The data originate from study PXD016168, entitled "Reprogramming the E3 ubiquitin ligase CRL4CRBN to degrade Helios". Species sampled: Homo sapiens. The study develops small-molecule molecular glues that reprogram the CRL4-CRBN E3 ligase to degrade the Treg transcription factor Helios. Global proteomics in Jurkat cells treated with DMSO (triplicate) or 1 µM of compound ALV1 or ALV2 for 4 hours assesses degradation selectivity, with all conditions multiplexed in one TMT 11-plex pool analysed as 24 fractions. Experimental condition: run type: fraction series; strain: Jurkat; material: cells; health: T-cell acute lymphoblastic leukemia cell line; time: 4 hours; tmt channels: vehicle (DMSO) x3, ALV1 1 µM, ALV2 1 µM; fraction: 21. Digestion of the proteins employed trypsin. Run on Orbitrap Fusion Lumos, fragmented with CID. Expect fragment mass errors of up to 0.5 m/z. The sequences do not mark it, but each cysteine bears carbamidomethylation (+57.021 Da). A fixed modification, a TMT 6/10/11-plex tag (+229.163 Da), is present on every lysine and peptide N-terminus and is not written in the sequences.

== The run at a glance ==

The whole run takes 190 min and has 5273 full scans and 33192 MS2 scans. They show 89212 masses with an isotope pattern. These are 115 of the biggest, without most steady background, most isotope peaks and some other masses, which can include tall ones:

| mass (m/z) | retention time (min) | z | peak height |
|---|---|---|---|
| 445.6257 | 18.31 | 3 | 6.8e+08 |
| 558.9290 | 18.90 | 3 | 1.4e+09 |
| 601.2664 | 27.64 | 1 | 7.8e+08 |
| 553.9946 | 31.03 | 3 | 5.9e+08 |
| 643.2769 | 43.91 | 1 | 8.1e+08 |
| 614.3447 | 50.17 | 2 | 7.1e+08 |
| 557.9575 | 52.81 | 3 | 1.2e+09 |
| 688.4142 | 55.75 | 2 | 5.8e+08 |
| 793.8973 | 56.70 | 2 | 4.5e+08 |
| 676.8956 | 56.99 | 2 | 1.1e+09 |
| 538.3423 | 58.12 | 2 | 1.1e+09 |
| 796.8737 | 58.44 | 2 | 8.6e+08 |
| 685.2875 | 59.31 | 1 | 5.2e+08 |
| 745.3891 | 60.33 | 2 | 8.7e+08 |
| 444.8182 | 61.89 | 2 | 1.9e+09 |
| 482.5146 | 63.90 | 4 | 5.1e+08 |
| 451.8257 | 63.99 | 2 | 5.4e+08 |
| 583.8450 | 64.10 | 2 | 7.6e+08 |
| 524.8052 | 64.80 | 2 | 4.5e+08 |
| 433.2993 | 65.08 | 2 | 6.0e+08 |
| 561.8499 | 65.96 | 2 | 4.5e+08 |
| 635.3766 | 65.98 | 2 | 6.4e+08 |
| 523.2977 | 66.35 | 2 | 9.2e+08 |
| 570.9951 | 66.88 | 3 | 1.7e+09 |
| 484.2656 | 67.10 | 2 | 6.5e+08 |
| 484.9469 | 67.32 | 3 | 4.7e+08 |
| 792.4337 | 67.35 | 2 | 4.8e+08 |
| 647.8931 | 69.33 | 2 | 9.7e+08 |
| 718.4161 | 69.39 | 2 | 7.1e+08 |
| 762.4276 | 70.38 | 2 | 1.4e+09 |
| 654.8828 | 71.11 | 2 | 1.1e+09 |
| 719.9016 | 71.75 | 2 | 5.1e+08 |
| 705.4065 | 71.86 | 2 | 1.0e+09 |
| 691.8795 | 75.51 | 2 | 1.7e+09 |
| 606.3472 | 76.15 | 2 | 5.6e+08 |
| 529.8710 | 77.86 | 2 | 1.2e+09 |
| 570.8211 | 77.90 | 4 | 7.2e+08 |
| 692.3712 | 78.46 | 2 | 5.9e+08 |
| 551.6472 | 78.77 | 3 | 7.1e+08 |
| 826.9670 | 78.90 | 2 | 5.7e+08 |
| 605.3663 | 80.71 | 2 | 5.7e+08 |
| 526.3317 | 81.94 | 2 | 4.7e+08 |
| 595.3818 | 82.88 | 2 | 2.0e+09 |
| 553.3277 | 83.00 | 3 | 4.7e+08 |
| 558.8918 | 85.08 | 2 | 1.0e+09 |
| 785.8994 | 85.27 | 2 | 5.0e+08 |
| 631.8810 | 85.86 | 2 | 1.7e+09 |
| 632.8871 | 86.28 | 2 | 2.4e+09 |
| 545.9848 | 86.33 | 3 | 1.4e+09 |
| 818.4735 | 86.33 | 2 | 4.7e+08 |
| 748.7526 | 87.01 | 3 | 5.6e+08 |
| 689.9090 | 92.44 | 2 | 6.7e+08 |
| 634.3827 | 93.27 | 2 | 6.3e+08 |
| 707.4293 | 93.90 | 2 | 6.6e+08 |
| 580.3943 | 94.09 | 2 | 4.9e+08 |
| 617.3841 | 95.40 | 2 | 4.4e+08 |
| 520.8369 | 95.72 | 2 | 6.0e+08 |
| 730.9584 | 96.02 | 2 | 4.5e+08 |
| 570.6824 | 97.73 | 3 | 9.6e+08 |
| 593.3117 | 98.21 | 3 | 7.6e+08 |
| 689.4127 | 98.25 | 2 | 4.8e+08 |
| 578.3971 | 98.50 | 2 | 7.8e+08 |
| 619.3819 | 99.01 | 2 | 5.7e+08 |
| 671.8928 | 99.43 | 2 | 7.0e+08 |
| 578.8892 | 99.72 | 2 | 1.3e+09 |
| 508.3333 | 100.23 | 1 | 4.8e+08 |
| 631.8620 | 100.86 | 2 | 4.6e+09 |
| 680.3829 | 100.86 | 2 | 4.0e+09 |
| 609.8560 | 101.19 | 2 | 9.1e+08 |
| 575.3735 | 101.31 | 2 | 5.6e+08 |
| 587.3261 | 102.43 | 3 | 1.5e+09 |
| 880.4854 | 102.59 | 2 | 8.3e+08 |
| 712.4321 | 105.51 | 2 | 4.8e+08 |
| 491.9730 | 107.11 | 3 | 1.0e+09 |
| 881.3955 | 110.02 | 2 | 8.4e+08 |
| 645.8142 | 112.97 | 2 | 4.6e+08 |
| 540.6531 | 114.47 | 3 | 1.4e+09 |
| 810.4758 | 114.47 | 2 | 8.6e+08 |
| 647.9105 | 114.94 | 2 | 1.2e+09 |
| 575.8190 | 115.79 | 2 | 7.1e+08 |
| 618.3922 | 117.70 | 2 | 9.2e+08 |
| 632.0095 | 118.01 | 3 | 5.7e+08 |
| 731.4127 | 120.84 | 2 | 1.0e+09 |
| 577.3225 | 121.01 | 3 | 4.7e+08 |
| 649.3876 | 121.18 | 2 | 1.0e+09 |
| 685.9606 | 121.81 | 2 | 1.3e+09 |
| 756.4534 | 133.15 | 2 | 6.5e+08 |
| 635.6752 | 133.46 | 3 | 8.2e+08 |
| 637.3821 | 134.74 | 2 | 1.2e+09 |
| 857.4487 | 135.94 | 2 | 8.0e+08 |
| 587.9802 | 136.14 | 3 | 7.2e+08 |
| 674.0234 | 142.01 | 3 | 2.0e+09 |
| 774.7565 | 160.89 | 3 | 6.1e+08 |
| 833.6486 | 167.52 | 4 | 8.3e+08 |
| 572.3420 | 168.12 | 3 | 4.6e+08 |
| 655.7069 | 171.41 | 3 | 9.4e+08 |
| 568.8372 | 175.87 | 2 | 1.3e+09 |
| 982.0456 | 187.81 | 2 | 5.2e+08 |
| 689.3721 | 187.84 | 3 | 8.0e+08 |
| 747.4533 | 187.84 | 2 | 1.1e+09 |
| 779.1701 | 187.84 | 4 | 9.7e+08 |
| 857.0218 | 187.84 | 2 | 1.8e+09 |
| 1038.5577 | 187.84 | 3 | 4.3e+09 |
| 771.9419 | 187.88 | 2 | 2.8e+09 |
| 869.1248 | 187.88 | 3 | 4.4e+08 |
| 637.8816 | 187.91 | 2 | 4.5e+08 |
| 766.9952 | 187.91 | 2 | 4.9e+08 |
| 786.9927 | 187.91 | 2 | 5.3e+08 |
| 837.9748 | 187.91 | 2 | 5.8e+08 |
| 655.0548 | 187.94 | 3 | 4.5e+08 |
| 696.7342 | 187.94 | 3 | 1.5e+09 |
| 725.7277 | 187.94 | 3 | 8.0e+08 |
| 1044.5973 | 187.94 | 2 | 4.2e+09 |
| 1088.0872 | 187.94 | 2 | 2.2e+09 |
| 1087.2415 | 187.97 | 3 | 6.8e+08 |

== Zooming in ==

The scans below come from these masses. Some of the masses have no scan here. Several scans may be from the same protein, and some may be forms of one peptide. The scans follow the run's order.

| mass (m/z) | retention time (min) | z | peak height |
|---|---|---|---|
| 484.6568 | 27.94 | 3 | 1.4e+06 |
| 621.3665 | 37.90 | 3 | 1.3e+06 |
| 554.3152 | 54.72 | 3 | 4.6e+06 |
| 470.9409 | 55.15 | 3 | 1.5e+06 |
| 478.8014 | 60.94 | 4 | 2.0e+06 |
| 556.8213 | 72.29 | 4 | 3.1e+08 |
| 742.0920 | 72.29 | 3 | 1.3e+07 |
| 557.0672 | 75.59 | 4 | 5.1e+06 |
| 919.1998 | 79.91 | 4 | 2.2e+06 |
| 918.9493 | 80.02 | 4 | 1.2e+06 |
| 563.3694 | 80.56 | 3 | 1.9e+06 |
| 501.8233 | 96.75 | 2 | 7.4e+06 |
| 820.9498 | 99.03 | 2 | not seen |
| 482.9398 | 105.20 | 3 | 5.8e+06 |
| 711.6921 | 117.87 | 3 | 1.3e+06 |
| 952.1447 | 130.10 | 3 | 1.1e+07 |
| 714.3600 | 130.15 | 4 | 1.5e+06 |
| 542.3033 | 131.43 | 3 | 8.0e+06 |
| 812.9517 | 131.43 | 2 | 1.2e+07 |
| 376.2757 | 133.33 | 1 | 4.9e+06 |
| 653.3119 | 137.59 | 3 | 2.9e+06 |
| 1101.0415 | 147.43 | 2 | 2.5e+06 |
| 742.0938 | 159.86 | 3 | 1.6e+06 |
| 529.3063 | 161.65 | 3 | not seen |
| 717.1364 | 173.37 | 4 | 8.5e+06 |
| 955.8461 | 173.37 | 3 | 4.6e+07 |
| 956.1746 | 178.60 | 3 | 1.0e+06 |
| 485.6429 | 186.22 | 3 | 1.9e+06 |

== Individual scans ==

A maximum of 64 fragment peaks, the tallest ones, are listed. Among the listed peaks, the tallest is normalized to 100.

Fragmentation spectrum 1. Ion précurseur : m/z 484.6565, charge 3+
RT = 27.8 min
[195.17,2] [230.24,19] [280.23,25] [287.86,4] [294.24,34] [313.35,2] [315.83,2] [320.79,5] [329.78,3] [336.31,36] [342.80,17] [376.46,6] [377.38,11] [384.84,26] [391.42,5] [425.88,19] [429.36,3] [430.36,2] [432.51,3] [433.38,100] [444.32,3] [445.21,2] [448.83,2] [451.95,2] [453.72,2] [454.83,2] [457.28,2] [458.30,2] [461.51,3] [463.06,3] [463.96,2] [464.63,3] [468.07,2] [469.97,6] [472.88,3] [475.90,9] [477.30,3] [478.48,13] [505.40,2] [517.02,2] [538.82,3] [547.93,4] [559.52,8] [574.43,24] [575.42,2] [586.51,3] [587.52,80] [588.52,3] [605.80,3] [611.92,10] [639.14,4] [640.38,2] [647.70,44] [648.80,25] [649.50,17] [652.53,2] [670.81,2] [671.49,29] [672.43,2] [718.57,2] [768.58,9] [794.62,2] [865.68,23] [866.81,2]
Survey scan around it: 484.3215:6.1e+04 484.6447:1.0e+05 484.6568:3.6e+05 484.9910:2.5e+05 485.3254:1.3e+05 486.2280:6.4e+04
Rank 1: KPPPPTK [near certain, 99%]
Identified fragments: 287.86: y3^2+ | 294.24: b1^2+ | 336.31: y4^2+ | 342.80: b2^2+ | 384.84: y5^2+ | 391.42: b3^2+ | 433.38: y6^2+ | 477.30: y2 | 559.52: a1 | 574.43: y3 | 575.42: y3 13C | 587.52: b1 | 588.52: b1 13C | 671.49: y4 | 672.43: y4 13C | 768.58: y5 | 865.68: y6 | 866.81: y6 13C

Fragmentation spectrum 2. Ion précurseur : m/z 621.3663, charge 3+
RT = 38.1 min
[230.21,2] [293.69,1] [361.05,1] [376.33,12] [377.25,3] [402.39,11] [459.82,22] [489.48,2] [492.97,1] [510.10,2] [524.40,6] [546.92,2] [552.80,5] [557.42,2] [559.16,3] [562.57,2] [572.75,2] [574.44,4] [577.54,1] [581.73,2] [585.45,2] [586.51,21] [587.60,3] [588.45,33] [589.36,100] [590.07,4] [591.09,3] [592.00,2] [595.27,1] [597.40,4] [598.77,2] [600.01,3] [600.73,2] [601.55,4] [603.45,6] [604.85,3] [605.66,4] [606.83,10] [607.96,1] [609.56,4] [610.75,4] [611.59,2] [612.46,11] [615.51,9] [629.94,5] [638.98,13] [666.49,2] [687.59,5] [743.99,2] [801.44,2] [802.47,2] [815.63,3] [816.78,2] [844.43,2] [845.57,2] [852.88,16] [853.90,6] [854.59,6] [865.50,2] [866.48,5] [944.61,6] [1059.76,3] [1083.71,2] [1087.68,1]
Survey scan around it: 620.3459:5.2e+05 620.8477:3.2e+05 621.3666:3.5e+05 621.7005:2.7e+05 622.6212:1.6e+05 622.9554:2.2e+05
Rank 1: TKDDEGATPIK [near certain, 99%]
Identified fragments: 376.33: y1 | 377.25: y1 13C | 402.39: b3^2+ | 459.82: b4^2+ | 524.40: b5^2+ | 552.80: b6^2+ | 586.51: y3 | 587.60: y3 13C | 615.51: precursor-H2O^3+ | 638.98: b8^2+ | 743.99: b10^2+ | 815.63: y6 | 816.78: y6 13C | 944.61: y7 | 1059.76: y8

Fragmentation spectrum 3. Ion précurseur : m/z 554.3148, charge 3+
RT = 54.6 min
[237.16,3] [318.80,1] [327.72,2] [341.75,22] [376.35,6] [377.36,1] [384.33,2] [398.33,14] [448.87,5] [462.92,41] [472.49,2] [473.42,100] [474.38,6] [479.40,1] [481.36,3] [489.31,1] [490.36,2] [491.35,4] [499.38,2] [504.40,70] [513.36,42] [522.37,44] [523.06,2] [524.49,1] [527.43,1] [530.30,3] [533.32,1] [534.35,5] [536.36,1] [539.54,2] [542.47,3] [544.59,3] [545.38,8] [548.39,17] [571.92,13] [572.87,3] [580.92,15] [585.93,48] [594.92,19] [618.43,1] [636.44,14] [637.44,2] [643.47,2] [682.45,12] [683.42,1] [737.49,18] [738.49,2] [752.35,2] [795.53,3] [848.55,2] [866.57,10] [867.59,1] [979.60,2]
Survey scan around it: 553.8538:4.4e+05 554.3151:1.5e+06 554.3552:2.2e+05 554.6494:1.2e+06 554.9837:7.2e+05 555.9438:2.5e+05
Rank 1: ESVHLETYPK [near certain, 99%]
Identified fragments: 237.16: y2^2+ | 341.75: b4^2+ | 376.35: y1 | 377.36: y1 13C | 398.33: b5^2+ | 462.92: b6^2+ | 473.42: y2 | 474.38: y2 13C | 481.36: y6-H2O^2+ | 490.36: y6^2+ | 504.40: b7-H2O^2+ | 513.36: b7^2+ | 545.38: b3 | 548.39: precursor-H2O^3+ | 585.93: b8-H2O^2+ | 594.92: b8^2+ | 636.44: y3 | 637.44: y3 13C | 682.45: b4 | 683.42: b4 13C | 737.49: y4 | 738.49: y4 13C | 795.53: b5 | 866.57: y5 | 867.59: y5 13C | 979.60: y6

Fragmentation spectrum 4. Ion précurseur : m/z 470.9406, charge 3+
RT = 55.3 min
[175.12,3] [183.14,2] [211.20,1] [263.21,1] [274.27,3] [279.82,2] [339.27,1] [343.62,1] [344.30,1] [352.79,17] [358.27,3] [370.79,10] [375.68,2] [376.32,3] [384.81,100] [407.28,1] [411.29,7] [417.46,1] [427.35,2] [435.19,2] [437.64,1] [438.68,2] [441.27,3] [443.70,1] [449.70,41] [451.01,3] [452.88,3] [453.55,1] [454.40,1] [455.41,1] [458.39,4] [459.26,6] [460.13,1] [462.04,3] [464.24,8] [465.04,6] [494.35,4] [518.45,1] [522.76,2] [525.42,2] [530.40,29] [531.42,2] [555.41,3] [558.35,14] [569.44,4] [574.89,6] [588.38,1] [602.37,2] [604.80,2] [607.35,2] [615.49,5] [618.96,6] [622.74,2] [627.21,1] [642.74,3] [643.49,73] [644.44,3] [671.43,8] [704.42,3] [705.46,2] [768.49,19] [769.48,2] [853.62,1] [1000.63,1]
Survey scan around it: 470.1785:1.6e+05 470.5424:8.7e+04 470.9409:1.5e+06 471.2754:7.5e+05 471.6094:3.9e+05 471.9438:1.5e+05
Rank 1: VSGGLPLM[+15.9949]HVR [near certain, 99%]
Identified fragments: 175.12: y1 | 274.27: y2 | 370.79: b6^2+ | 384.81: y6^2+ | 411.29: y3 | 441.27: y7^2+ | 530.40: b4 | 531.42: b4 13C | 558.35: y4 | 569.44: b9^2+ | 618.96: b10^2+ | 643.49: b5 | 644.44: b5 13C | 671.43: y5 | 768.49: y6 | 769.48: y6 13C | 853.62: b7 | 1000.63: b8

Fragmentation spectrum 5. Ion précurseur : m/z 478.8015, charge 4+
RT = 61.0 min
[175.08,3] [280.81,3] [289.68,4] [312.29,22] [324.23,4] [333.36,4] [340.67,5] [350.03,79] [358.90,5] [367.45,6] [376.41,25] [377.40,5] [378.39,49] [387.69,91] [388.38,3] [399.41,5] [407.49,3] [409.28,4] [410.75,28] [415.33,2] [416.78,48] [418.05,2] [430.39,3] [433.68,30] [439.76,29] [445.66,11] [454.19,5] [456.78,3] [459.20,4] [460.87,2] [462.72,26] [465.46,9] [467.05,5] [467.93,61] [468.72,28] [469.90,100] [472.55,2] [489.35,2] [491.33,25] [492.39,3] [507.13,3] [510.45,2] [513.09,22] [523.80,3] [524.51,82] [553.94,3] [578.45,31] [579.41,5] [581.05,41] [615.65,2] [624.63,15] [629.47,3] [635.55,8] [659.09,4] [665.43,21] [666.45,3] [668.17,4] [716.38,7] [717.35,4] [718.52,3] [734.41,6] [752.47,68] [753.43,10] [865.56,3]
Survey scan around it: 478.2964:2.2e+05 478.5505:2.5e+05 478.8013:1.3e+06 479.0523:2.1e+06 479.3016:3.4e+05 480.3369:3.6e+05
Rank 1: KPLHLISSSDK [near certain, 99%]
Identified fragments: 350.03: b5^3+ | 376.41: y1 | 377.40: y1 13C | 387.69: b6^3+ | 416.78: b7^3+ | 433.68: y6^2+ | 445.66: b8^3+ | 467.93: b4^2+ | 491.33: y2 | 492.39: y2 13C | 513.09: b10^3+ | 524.51: b5^2+ | 578.45: y3 | 579.41: y3 13C | 581.05: b6^2+ | 624.63: b7^2+ | 665.43: y4 | 668.17: b8^2+ | 752.47: y5 | 753.43: y5 13C | 865.56: y6

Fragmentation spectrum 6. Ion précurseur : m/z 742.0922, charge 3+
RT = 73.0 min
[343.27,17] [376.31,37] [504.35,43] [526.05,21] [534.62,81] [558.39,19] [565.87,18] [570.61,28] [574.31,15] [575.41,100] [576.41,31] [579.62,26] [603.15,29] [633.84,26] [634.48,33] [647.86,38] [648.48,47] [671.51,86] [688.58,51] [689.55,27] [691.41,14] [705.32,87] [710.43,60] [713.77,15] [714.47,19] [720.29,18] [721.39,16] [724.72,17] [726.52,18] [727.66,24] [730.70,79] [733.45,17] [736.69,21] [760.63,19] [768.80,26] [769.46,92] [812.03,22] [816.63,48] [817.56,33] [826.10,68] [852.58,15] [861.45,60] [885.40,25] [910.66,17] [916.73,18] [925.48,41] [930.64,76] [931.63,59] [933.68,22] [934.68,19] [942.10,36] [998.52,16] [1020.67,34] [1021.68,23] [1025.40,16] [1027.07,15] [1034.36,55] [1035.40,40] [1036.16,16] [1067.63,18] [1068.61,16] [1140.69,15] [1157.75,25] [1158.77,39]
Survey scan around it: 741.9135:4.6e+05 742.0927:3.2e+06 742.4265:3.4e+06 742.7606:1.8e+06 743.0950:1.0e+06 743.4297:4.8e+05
Rank 1: LITQTFSHHNQLAQK [near certain, 99%]
Identified fragments: 343.27: b1 | 376.31: y1 | 504.35: y2 | 534.62: y7^2+ | 558.39: y3-NH3 | 570.61: b8-H2O^2+ | 575.41: y3 | 576.41: y3 13C | 579.62: b8^2+ | 603.15: y8^2+ | 647.86: b9^2+ | 688.58: y4 | 689.55: y4 13C | 705.32: b10^2+ | 720.29: y10^2+ | 816.63: y5 | 861.45: b13^2+ | 925.48: b14^2+ | 930.64: y6 | 933.68: b6 | 1020.67: b7 | 1021.68: b7 13C | 1067.63: y7 | 1068.61: y7 13C | 1157.75: b8

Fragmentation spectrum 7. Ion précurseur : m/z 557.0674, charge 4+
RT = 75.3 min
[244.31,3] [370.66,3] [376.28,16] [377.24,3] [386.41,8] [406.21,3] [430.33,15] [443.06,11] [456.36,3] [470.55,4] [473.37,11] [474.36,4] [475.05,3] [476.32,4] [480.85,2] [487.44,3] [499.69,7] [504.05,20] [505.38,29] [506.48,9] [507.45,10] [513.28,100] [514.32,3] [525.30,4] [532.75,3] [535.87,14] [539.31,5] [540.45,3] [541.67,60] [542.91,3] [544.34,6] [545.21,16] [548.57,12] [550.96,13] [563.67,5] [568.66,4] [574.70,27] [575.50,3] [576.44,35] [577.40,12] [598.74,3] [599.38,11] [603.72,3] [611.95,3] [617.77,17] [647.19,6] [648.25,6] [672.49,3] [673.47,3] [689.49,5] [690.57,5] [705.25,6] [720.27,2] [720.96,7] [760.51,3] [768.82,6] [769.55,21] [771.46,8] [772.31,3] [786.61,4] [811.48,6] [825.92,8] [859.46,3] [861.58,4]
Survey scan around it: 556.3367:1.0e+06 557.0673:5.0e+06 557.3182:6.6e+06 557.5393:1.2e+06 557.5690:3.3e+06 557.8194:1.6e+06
Rank 1: LITQTFSHHNQLAQ[+0.9840]K [likely, 65%]; LITQTFSHHN[+0.9840]QLAQK [long shot, 25%]
The peaks do not settle the modification site.
Identified fragments, taking the likeliest candidate: 376.28: y1 | 377.24: y1 13C | 456.36: b2 | 505.38: y2 | 506.48: y2 13C | 513.28: b11^3+ | 574.70: b13^3+ | 576.44: y3 | 577.40: y3 13C | 617.77: b14^3+ | 689.49: y4 | 786.61: b5

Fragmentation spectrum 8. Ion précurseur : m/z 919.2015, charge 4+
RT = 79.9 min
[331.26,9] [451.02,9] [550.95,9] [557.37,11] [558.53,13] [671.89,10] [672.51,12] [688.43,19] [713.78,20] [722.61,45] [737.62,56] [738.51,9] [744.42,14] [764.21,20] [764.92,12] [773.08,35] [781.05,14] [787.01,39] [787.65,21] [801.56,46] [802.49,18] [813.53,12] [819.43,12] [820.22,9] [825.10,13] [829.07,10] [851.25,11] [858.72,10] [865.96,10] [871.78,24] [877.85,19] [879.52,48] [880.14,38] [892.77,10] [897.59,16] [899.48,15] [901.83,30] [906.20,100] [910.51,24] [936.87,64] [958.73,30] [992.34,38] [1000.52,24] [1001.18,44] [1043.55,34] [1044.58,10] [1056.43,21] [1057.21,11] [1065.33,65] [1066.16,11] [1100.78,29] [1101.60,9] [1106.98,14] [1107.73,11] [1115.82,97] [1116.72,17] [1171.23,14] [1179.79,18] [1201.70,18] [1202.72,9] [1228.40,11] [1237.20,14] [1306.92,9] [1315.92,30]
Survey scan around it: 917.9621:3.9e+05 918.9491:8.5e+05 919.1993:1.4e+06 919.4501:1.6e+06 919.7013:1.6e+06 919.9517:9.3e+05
Rank 1: TPEMINQGTNQTEQNGQVMNITNSGHENK isolated at M+1 [very likely, 85%]; TPEMINQGTNQTEQN[+0.9840]GQVMNITNSGHENK [long shot, 10%]
Deamidation and a 13C precursor both add about 1 Da.
Identified fragments, taking the likeliest candidate: 331.26: b1 | 451.02: y6^2+ | 557.37: b3 | 558.53: y8^2+ | 688.43: b4 | 737.62: y11^2+ | 744.42: y18^3+ | 787.01: y19^3+ or y12^2+ | 801.56: b5 | 802.49: b5 13C | 813.53: y5 | 825.10: y20^3+ | 851.25: y13^2+ | 858.72: y21^3+ | 877.85: y22^3+ | 879.52: y14^2+ | 892.77: b14-H2O^2+ | 897.59: b6-H2O | 901.83: b14^2+ | 936.87: y15^2+ | 1043.55: b7 | 1044.58: b7 13C | 1065.33: y17^2+ | 1100.78: b8 or b18^2+ | 1115.82: y8 or y18^2+ | 1179.79: y19^2+ | 1201.70: b9 | 1202.72: b9 13C | 1315.92: b10 or y22^2+

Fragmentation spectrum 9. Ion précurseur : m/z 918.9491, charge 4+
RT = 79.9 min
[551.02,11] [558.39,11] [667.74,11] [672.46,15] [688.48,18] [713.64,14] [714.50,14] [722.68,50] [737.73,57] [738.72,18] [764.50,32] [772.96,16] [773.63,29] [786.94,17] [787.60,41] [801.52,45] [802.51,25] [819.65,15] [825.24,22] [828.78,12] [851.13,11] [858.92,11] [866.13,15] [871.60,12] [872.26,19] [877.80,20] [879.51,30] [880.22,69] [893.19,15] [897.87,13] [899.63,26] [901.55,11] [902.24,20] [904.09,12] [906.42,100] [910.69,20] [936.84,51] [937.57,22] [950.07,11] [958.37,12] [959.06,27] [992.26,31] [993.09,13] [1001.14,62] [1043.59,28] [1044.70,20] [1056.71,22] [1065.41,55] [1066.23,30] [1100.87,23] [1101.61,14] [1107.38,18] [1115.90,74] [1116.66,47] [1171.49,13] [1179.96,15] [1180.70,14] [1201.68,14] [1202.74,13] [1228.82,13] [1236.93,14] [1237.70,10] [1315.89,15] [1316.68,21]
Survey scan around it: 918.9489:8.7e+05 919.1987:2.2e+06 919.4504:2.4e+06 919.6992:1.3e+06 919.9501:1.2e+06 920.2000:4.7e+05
Rank 1: TPEMINQGTNQTEQNGQVMNITNSGHENK [near certain, 99%]
Identified fragments: 667.74: y16^3+ | 688.48: b4 | 737.73: y11^2+ | 801.52: b5 | 802.51: b5 13C | 877.80: y22^3+ | 879.51: y14^2+ | 901.55: b14^2+ | 936.84: y15^2+ | 1043.59: b7 | 1044.70: b7 13C | 1065.41: y17^2+ | 1100.87: b18^2+ or b8 | 1115.90: y18^2+ or y8 | 1179.96: y19^2+ | 1201.68: b9 | 1202.74: b9 13C | 1228.82: y9 | 1236.93: y20^2+ | 1315.89: b10 or y22^2+

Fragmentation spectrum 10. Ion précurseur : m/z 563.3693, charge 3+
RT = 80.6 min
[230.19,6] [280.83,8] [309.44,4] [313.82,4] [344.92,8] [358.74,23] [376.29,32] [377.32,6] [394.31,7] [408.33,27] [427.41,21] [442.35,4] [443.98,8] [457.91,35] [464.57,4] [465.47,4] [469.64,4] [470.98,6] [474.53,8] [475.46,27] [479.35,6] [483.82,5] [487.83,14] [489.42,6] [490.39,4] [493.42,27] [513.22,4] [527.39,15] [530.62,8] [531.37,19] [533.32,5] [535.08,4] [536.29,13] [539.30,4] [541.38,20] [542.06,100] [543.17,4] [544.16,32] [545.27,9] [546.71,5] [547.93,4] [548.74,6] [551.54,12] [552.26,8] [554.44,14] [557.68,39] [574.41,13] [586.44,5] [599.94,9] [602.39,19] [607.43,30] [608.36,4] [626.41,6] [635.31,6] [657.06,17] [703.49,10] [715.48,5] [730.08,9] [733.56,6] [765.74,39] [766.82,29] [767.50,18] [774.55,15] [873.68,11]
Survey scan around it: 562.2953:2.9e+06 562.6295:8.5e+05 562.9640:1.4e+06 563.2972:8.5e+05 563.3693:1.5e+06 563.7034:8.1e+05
Rank 1: KEVVAEVVK [near certain, 99%]
Identified fragments: 358.74: b2^2+ | 376.29: y1 | 377.32: y1 13C | 408.33: b3^2+ | 457.91: b4^2+ | 475.46: y2 | 493.42: b5^2+ | 551.54: y8^2+ | 574.41: y3 | 607.43: b7^2+ | 657.06: b8^2+ | 703.49: y4 | 774.55: y5 | 873.68: y6

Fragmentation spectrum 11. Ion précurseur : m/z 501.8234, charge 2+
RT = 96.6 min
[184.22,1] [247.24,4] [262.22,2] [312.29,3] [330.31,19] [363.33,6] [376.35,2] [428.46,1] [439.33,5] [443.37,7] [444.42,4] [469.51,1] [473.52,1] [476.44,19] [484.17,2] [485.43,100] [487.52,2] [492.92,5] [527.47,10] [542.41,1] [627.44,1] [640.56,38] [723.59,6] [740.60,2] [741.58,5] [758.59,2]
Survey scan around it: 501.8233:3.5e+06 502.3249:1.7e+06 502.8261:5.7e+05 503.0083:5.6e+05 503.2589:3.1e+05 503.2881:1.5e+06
Rank 1: unassigned

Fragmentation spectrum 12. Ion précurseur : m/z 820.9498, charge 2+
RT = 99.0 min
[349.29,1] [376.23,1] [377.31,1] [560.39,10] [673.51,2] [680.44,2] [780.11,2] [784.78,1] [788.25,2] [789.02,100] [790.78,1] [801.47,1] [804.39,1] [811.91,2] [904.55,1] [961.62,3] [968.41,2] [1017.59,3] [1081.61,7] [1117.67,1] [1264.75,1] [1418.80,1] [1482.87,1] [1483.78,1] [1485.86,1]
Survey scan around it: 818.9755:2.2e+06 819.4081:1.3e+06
Rank 1: FM[+15.9949]GVCQLPSK [near certain, 99%]
Identified fragments: 349.29: a1 | 560.39: y3 | 673.51: y4 | 680.44: b4 | 961.62: y6 | 968.41: b6 | 1081.61: b7

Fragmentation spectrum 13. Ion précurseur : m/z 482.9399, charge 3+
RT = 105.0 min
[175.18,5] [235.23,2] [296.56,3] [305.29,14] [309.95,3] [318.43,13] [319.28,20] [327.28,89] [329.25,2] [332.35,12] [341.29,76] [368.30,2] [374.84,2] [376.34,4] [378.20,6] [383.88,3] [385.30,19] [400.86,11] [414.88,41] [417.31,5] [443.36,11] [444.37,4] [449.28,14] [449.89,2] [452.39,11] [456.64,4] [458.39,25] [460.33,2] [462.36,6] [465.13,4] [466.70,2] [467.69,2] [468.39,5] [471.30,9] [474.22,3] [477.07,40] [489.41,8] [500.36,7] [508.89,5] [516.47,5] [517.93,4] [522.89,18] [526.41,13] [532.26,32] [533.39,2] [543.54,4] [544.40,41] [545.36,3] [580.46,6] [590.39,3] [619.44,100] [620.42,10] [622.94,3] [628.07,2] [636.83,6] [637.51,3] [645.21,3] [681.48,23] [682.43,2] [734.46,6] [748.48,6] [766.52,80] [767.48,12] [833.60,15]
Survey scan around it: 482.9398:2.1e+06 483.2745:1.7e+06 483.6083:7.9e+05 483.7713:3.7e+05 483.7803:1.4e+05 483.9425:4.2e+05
Rank 1: VNTHFSFPLR [near certain, 99%]
Identified fragments: 175.18: y1 | 329.25: b1 | 341.29: b4^2+ | 368.30: y3-NH3 | 383.88: y6^2+ | 385.30: y3 | 414.88: b5^2+ | 443.36: b2 | 444.37: b2 13C | 449.28: b6-H2O^2+ | 452.39: y7^2+ | 458.39: b6^2+ | 477.07: precursor-H2O^3+ | 516.47: a3 | 522.89: b7-H2O^2+ | 526.41: b3-H2O | 532.26: y4 or b7^2+ | 544.40: b3 | 545.36: b3 13C | 580.46: b8^2+ | 619.44: y5 | 620.42: y5 13C | 681.48: b4 | 682.43: b4 13C | 748.48: y6-H2O | 766.52: y6 | 767.48: y6 13C

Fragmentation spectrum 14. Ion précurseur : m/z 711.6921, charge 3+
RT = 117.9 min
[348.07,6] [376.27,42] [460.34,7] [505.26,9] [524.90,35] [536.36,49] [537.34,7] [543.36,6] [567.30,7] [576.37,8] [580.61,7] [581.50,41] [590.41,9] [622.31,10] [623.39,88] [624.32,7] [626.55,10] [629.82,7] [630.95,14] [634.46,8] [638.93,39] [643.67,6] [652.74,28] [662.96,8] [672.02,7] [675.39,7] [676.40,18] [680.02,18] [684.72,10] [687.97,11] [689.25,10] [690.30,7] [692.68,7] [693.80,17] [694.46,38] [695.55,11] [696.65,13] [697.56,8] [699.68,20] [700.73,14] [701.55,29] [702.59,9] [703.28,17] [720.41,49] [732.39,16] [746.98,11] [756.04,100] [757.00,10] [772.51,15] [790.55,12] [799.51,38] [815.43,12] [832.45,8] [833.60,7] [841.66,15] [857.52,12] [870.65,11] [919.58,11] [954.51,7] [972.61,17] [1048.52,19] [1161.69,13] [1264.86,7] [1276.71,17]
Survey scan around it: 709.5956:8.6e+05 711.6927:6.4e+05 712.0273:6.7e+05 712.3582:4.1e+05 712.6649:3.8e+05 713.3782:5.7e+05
Rank 1: ATEGIAM[+15.9949]EIDYASCK [near certain, 99%]
Identified fragments: 376.27: y1 | 460.34: b7^2+ | 524.90: b8^2+ | 536.36: y2 | 537.34: y2 13C | 543.36: y7^2+ | 581.50: b9^2+ | 623.39: y3 | 624.32: y3 13C | 629.82: b10-H2O^2+ | 638.93: b10^2+ | 676.40: y4-H2O | 694.46: y4 | 695.55: y4 13C | 701.55: b5 | 702.59: b5 13C | 720.41: b11^2+ | 746.98: b12-H2O^2+ | 756.04: b12^2+ | 772.51: b6 | 790.55: b13-H2O^2+ | 799.51: b13^2+ | 857.52: y5 | 870.65: b14-H2O^2+ | 919.58: b7 | 954.51: y6-H2O | 972.61: y6 | 1048.52: b8 | 1161.69: b9 | 1276.71: b10

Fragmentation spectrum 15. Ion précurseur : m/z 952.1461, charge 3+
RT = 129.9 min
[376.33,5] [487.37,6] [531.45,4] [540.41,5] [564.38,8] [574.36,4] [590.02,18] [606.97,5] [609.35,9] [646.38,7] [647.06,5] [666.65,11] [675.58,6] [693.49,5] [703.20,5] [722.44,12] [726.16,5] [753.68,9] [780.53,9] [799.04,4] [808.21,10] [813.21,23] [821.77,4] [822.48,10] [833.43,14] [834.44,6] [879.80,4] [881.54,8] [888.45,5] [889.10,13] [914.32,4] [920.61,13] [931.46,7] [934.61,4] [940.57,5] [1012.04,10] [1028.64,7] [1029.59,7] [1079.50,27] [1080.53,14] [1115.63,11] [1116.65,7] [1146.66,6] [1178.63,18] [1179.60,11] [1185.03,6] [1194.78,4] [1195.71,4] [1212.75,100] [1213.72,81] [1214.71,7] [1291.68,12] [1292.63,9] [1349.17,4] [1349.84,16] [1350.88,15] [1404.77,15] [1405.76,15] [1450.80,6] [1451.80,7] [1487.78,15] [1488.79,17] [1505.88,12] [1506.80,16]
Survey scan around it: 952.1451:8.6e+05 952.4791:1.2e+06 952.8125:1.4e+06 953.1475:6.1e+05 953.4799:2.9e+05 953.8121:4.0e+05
Rank 1: GAESSGDMDVLLTHPSFTSESTK [near certain, 99%]
Identified fragments: 376.33: y1 | 487.37: b3 | 564.38: y3 | 574.36: b4 | 590.02: b10^2+ | 606.97: y9^2+ | 646.38: b11^2+ | 693.49: y4 | 753.68: b13^2+ | 780.53: y5 | 813.21: b14-H2O^2+ | 833.43: b7 | 834.44: b7 13C | 881.54: y6 | 1028.64: y7 | 1079.50: b9 | 1080.53: b9 13C | 1115.63: y8 | 1116.65: y8 13C | 1178.63: b10 | 1179.60: b10 13C | 1194.78: y9-H2O | 1212.75: y9 | 1213.72: y9 13C | 1291.68: b11 | 1292.63: b11 13C | 1349.84: y10 | 1350.88: y10 13C | 1404.77: b12 | 1405.76: b12 13C | 1450.80: y11 | 1487.78: b13-H2O | 1488.79: b13-H2O 13C | 1505.88: b13

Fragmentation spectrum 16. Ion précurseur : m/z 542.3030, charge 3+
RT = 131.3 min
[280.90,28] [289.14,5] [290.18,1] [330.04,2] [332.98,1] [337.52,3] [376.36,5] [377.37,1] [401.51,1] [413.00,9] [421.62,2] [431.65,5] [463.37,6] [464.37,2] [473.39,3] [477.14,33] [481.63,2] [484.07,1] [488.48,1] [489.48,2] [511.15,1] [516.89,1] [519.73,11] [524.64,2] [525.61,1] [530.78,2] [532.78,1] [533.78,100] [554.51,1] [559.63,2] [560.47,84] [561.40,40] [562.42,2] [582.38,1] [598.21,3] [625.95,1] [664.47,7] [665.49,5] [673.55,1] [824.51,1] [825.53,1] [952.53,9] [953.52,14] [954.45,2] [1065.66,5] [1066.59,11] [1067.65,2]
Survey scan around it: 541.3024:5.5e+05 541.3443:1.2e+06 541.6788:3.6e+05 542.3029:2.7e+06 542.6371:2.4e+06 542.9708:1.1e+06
Compared with scan 12, this peptide measures about 16.00 Da lighter. Shared peaks include scan 12's y3. Shifted by that mass: scan 12's b4 to 664.47, b6 to 952.53, b7 to 1065.66.
Rank 1: FMGVCQLPSK [near certain, 99%]
Identified fragments: 280.90: y3^2+ | 337.52: y4^2+ | 376.36: y1 | 413.00: b5^2+ | 463.37: y2 | 464.37: y2 13C | 477.14: b6^2+ | 560.47: y3 | 561.40: y3 13C | 664.47: b4 | 824.51: b5 | 952.53: b6 | 1065.66: b7

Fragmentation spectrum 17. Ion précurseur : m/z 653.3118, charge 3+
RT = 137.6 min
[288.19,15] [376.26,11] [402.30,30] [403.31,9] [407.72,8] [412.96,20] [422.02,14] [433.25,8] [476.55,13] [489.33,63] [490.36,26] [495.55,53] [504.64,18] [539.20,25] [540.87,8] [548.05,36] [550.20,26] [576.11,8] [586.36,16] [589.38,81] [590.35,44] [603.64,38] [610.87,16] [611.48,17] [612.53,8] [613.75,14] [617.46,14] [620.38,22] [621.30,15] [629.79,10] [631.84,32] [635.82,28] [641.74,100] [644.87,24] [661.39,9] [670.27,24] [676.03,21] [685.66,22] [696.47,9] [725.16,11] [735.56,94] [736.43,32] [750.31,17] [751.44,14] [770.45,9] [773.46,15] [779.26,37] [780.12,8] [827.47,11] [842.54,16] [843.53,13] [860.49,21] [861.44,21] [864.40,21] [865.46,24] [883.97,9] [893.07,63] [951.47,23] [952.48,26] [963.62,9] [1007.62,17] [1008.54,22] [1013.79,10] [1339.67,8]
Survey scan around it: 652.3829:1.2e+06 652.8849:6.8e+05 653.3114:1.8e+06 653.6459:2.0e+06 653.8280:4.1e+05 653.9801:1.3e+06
Rank 1: MEVPSSFSEDMSNIR [near certain, 99%]
Identified fragments: 288.19: y2 | 402.30: y3 | 403.31: y3 13C | 476.55: y8^2+ | 489.33: y4 | 495.55: b7-H2O^2+ | 504.64: b7^2+ | 548.05: b8^2+ | 589.38: b3 | 603.64: b9-H2O^2+ | 620.38: y5 | 685.66: y12^2+ | 773.46: b5 | 779.26: b12^2+ | 842.54: b6-H2O | 860.49: b6 | 864.40: y7 | 951.47: y8 | 1007.62: b7

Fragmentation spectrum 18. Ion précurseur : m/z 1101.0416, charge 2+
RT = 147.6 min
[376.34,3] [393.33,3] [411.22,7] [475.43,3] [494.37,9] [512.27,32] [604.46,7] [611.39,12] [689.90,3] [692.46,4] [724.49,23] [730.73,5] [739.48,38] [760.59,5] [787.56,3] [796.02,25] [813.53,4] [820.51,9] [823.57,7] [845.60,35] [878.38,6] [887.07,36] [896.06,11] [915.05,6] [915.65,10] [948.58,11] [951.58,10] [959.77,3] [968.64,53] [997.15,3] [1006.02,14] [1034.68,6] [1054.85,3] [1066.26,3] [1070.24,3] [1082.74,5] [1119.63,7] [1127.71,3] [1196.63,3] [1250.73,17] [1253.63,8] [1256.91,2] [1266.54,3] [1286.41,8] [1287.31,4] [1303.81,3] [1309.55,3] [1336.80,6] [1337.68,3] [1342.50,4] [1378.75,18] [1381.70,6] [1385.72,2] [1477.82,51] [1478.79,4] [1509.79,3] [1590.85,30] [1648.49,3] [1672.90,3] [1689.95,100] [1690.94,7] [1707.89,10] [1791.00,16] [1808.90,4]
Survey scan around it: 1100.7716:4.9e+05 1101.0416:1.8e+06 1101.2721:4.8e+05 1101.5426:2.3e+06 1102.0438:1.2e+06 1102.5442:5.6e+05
Rank 1: YTPTQQGNMQVLVTYGGD [near certain, 99%]
Identified fragments: 393.33: b1 | 411.22: y4 | 494.37: b2 | 512.27: y5 | 611.39: y6 | 692.46: b4 | 724.49: y7 | 820.51: b5 | 823.57: y8 | 948.58: b6 | 951.58: y9 | 1082.74: y10 | 1119.63: b8 | 1196.63: y11 | 1250.73: b9 | 1253.63: y12 | 1378.75: b10 | 1381.70: y13 | 1477.82: b11 | 1478.79: b11 13C | 1509.79: y14 | 1590.85: b12 | 1672.90: b13-NH3 | 1689.95: b13 | 1707.89: y16 | 1791.00: b14 | 1808.90: y17

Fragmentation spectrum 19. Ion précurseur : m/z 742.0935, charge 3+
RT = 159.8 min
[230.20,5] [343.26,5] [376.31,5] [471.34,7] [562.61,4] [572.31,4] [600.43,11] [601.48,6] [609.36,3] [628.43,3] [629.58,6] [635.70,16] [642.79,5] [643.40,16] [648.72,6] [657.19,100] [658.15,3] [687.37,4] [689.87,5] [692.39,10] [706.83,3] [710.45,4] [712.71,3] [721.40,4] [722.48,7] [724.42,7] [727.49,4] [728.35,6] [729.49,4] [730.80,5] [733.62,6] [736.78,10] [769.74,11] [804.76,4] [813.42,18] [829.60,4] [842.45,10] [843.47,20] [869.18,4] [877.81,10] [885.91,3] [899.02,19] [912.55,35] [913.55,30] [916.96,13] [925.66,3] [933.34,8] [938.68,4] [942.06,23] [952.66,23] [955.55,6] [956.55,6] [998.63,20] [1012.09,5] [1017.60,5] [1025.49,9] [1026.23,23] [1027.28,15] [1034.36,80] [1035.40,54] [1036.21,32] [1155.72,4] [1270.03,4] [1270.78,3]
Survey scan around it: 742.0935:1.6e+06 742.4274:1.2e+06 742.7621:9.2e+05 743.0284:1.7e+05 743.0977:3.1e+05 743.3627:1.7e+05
Rank 1: LQEQNIKPQFFAFR [near certain, 99%]
Identified fragments: 343.26: b1 | 376.31: y3-NH3 | 471.34: b2 | 600.43: b3 | 635.70: y8^2+ | 657.19: b7^2+ | 687.37: y5 | 692.39: y9^2+ | 710.45: b4-H2O | 728.35: b4 | 769.74: b9^2+ | 813.42: y11^2+ | 842.45: b5 | 843.47: b10^2+ | 877.81: y12^2+ | 912.55: y7 | 916.96: b11^2+ | 955.55: b6 | 1025.49: b13^2+

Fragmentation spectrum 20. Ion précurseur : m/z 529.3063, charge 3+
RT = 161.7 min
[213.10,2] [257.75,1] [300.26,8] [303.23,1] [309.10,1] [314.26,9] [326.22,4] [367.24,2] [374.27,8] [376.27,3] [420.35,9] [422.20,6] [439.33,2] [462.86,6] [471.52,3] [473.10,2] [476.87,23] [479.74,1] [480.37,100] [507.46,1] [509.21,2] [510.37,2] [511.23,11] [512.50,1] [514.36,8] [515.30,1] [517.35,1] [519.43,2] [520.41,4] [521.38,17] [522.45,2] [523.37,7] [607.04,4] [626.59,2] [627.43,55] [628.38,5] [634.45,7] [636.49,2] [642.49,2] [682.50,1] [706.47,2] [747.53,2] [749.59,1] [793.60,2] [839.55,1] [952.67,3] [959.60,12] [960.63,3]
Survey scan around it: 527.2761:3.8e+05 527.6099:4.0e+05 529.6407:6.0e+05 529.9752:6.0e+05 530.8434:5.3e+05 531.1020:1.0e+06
Rank 1: HFIPDLLFAQR [near certain, 99%]
Identified fragments: 314.26: b3^2+ | 367.24: b1 | 420.35: b5^2+ | 471.52: y8-H2O^2+ | 476.87: b6^2+ | 480.37: y8^2+ | 514.36: b2 | 515.30: b2 13C | 521.38: y4 | 522.45: y4 13C | 523.37: precursor-H2O^3+ | 607.04: b8^2+ | 627.43: b3 | 628.38: b3 13C | 634.45: y5 | 642.49: b9^2+ | 747.53: y6 | 839.55: b5 | 952.67: b6 | 959.60: y8 | 960.63: y8 13C

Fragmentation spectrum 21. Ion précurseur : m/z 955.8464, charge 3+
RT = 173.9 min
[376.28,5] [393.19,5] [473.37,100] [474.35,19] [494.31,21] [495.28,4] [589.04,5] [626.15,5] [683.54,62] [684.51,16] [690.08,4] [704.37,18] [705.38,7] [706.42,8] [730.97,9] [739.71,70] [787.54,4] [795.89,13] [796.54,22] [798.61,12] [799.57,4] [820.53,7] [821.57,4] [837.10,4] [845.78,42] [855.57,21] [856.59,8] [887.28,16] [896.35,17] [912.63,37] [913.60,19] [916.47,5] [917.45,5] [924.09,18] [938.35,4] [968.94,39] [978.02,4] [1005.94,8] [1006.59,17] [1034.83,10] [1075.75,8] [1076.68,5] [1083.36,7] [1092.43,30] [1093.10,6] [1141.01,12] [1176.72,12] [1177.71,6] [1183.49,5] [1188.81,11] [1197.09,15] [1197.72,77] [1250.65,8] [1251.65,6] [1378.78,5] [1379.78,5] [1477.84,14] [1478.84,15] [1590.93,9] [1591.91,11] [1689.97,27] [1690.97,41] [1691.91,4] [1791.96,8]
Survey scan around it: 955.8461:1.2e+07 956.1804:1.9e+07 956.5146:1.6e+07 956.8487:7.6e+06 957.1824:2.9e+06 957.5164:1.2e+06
Compared with scan 18, this peptide measures about 664.45 Da heavier. Recurring here: that scan's b1, b2, b5, b9, b10, b11, b12 and b13. Shifted by that mass: scan 18's y4 to 1075.75 (y8 here), y5 to 1176.72 (y9 here).
Rank 1: YTPTQQGNMQVLVTYGGDPIPK [near certain, 99%]
Identified fragments: 376.28: y1 | 393.19: b1 | 473.37: y2 | 474.35: y2 13C | 494.31: b2 | 495.28: b2 13C | 589.04: y9^2+ | 683.54: y4 | 684.51: y4 13C | 739.71: b11^2+ | 795.89: b12^2+ | 798.61: y5 | 820.53: b5 | 821.57: b5 13C | 845.78: b13^2+ | 855.57: y6 | 856.59: y6 13C | 887.28: b14-H2O^2+ | 896.35: b14^2+ | 912.63: y7 | 913.60: y7 13C | 968.94: b15-H2O^2+ | 1005.94: b16^2+ | 1034.83: b17^2+ | 1075.75: y8 | 1076.68: y8 13C | 1092.43: b18^2+ | 1141.01: b19^2+ | 1176.72: y9 | 1197.09: b20^2+ | 1250.65: b9 | 1251.65: b9 13C | 1378.78: b10 | 1379.78: b10 13C | 1477.84: b11 | 1478.84: b11 13C | 1590.93: b12 | 1591.91: b12 13C | 1689.97: b13

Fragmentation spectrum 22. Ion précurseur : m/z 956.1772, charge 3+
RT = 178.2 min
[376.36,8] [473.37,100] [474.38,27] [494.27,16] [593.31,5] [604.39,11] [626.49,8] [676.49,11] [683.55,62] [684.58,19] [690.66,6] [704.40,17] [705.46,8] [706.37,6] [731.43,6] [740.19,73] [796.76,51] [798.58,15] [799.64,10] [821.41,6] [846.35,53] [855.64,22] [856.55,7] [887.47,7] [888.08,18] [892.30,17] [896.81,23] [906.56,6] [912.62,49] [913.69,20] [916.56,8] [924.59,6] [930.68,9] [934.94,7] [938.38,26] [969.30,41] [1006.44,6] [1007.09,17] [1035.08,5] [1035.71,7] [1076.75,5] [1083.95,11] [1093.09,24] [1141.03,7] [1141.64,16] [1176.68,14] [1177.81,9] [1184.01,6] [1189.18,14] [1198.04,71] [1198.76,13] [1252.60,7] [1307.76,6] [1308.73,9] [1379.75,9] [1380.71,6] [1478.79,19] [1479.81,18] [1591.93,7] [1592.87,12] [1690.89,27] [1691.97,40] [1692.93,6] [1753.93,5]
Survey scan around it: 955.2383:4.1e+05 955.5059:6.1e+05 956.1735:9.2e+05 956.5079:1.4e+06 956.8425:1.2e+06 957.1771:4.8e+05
Relative to scan 21, this peptide measures about 0.99 Da heavier. The peaks in common include scan 21's b19^2+, y1, y2, y4, y5, y6, y7 and y9.
Rank 1: YTPTQ[+0.9840]QGNMQVLVTYGGDPIPK [toss-up, 50%]; YTPTQQGN[+0.9840]MQVLVTYGGDPIPK [long shot, 25%]; YTPTQQ[+0.9840]GNMQVLVTYGGDPIPK [long shot, 10%]; YTPTQQGNMQ[+0.9840]VLVTYGGDPIPK [long shot, 5%]
The peaks do not settle the modification site.
Identified fragments, taking the likeliest candidate: 376.36: y1 | 473.37: y2 | 474.38: y2 13C | 494.27: b2 | 626.49: b9^2+ | 683.55: y4 | 684.58: y4 13C | 740.19: b11^2+ | 796.76: b12^2+ | 798.58: y5 | 799.64: y5 13C | 821.41: b5 | 846.35: b13^2+ | 855.64: y6 | 856.55: y6 13C | 887.47: b14-H2O^2+ | 896.81: b14^2+ | 912.62: y7 | 913.69: y7 13C | 969.30: b15-H2O^2+ | 1035.08: b17^2+ | 1141.03: b19^2+ | 1176.68: y9 | 1177.81: y9 13C | 1198.04: b20^2+ | 1379.75: b10 | 1380.71: b10 13C | 1478.79: b11 | 1479.81: b11 13C | 1591.93: b12 | 1690.89: b13

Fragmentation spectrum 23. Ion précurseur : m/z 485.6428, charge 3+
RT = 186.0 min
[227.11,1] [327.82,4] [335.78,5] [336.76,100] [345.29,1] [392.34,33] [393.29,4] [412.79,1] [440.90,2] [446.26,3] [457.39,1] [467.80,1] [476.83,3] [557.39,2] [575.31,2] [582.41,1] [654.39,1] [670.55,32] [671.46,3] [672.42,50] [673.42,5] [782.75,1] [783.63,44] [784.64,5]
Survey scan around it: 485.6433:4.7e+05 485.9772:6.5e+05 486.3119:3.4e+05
Rank 1: LTLLIPETAVR [near certain, 99%]
Identified fragments: 327.82: y6-H2O^2+ | 335.78: b4^2+ | 336.76: y6^2+ | 345.29: y3 | 392.34: b5^2+ | 446.26: y4 | 575.31: y5 | 670.55: b4 | 671.46: b4 13C | 672.42: y6 | 673.42: y6 13C | 783.63: b5 | 784.64: b5 13C

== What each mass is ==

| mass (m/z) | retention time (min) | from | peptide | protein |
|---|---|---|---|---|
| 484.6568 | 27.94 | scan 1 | KPPPPTK | PRRC2A |
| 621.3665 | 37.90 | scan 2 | TKDDEGATPIK | USP34 |
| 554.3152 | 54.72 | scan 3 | ESVHLETYPK | SIN3A |
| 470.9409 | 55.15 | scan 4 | VSGGLPLM[+15.9949]HVR | VPS13C |
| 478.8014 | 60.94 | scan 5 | KPLHLISSSDK | VPS13C |
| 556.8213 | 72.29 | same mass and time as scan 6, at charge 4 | LITQTFSHHNQLAQK | NUDC |
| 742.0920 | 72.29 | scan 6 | LITQTFSHHNQLAQK | NUDC |
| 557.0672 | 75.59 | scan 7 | LITQTFSHHNQLAQ[+0.9840]K (site uncertain) | NUDC |
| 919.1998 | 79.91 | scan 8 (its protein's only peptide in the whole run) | TPEMINQGTNQTEQNGQVMNITNSGHENK isolated at M+1 | BRCA1 (rests on one peptide) |
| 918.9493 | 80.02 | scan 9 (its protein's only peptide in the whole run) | TPEMINQGTNQTEQNGQVMNITNSGHENK | BRCA1 (rests on one peptide) |
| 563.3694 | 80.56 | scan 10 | KEVVAEVVK | DKC1 |
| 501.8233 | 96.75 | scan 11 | unassigned | - |
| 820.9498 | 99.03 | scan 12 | FM[+15.9949]GVCQLPSK | POLB |
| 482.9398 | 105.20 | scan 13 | VNTHFSFPLR | USP34 |
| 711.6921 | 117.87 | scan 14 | ATEGIAM[+15.9949]EIDYASCK | SIN3A |
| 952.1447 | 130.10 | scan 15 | GAESSGDMDVLLTHPSFTSESTK | POLB |
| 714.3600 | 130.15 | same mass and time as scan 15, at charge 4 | GAESSGDMDVLLTHPSFTSESTK | POLB |
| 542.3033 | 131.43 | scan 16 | FMGVCQLPSK | POLB |
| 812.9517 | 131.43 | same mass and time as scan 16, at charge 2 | FMGVCQLPSK | POLB |
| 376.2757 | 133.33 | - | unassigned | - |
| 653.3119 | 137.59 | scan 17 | MEVPSSFSEDMSNIR | USP34 |
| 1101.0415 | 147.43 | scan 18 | YTPTQQGNMQVLVTYGGD | FLNB |
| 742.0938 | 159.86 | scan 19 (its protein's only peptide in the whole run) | LQEQNIKPQFFAFR | TBC1D13 (rests on one peptide) |
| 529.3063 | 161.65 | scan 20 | HFIPDLLFAQR | SIN3A |
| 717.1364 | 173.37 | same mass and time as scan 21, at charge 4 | YTPTQQGNMQVLVTYGGDPIPK | FLNB |
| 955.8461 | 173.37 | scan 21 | YTPTQQGNMQVLVTYGGDPIPK | FLNB |
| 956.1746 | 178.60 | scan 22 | YTPTQ[+0.9840]QGNMQVLVTYGGDPIPK (site uncertain) | FLNB |
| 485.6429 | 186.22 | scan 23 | LTLLIPETAVR | USP34 |

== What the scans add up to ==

- Scans 2, 13, 17 and 23: 4 peptides of Ubiquitin carboxyl-terminal hydrolase 34 (USP34, Q70CQ2). These scans cover residues 1660-1670, 2103-2112, 3343-3353 and 3417-3431 of its 3546 residues.
- Scans 3, 14 and 20: 3 peptides of Paired amphipathic helix protein Sin3a (SIN3A, Q96ST3). These scans cover residues 526-535, 538-552 and 818-828 of its 1273 residues.
- Scans 4 and 5: 2 peptides of Intermembrane lipid transfer protein VPS13C (VPS13C, Q709C8). These scans cover residues 806-816 and 975-985 of its 3753 residues.
- Scans 12, 15 and 16: 2 peptides of DNA polymerase beta (POLB, P06746). These scans cover residues 184-206 and 235-244 of its 335 residues.
- Scans 18, 21 and 22: 2 peptides of Filamin-B (FLNB, O75369). These scans cover residues 910-931 of its 2602 residues.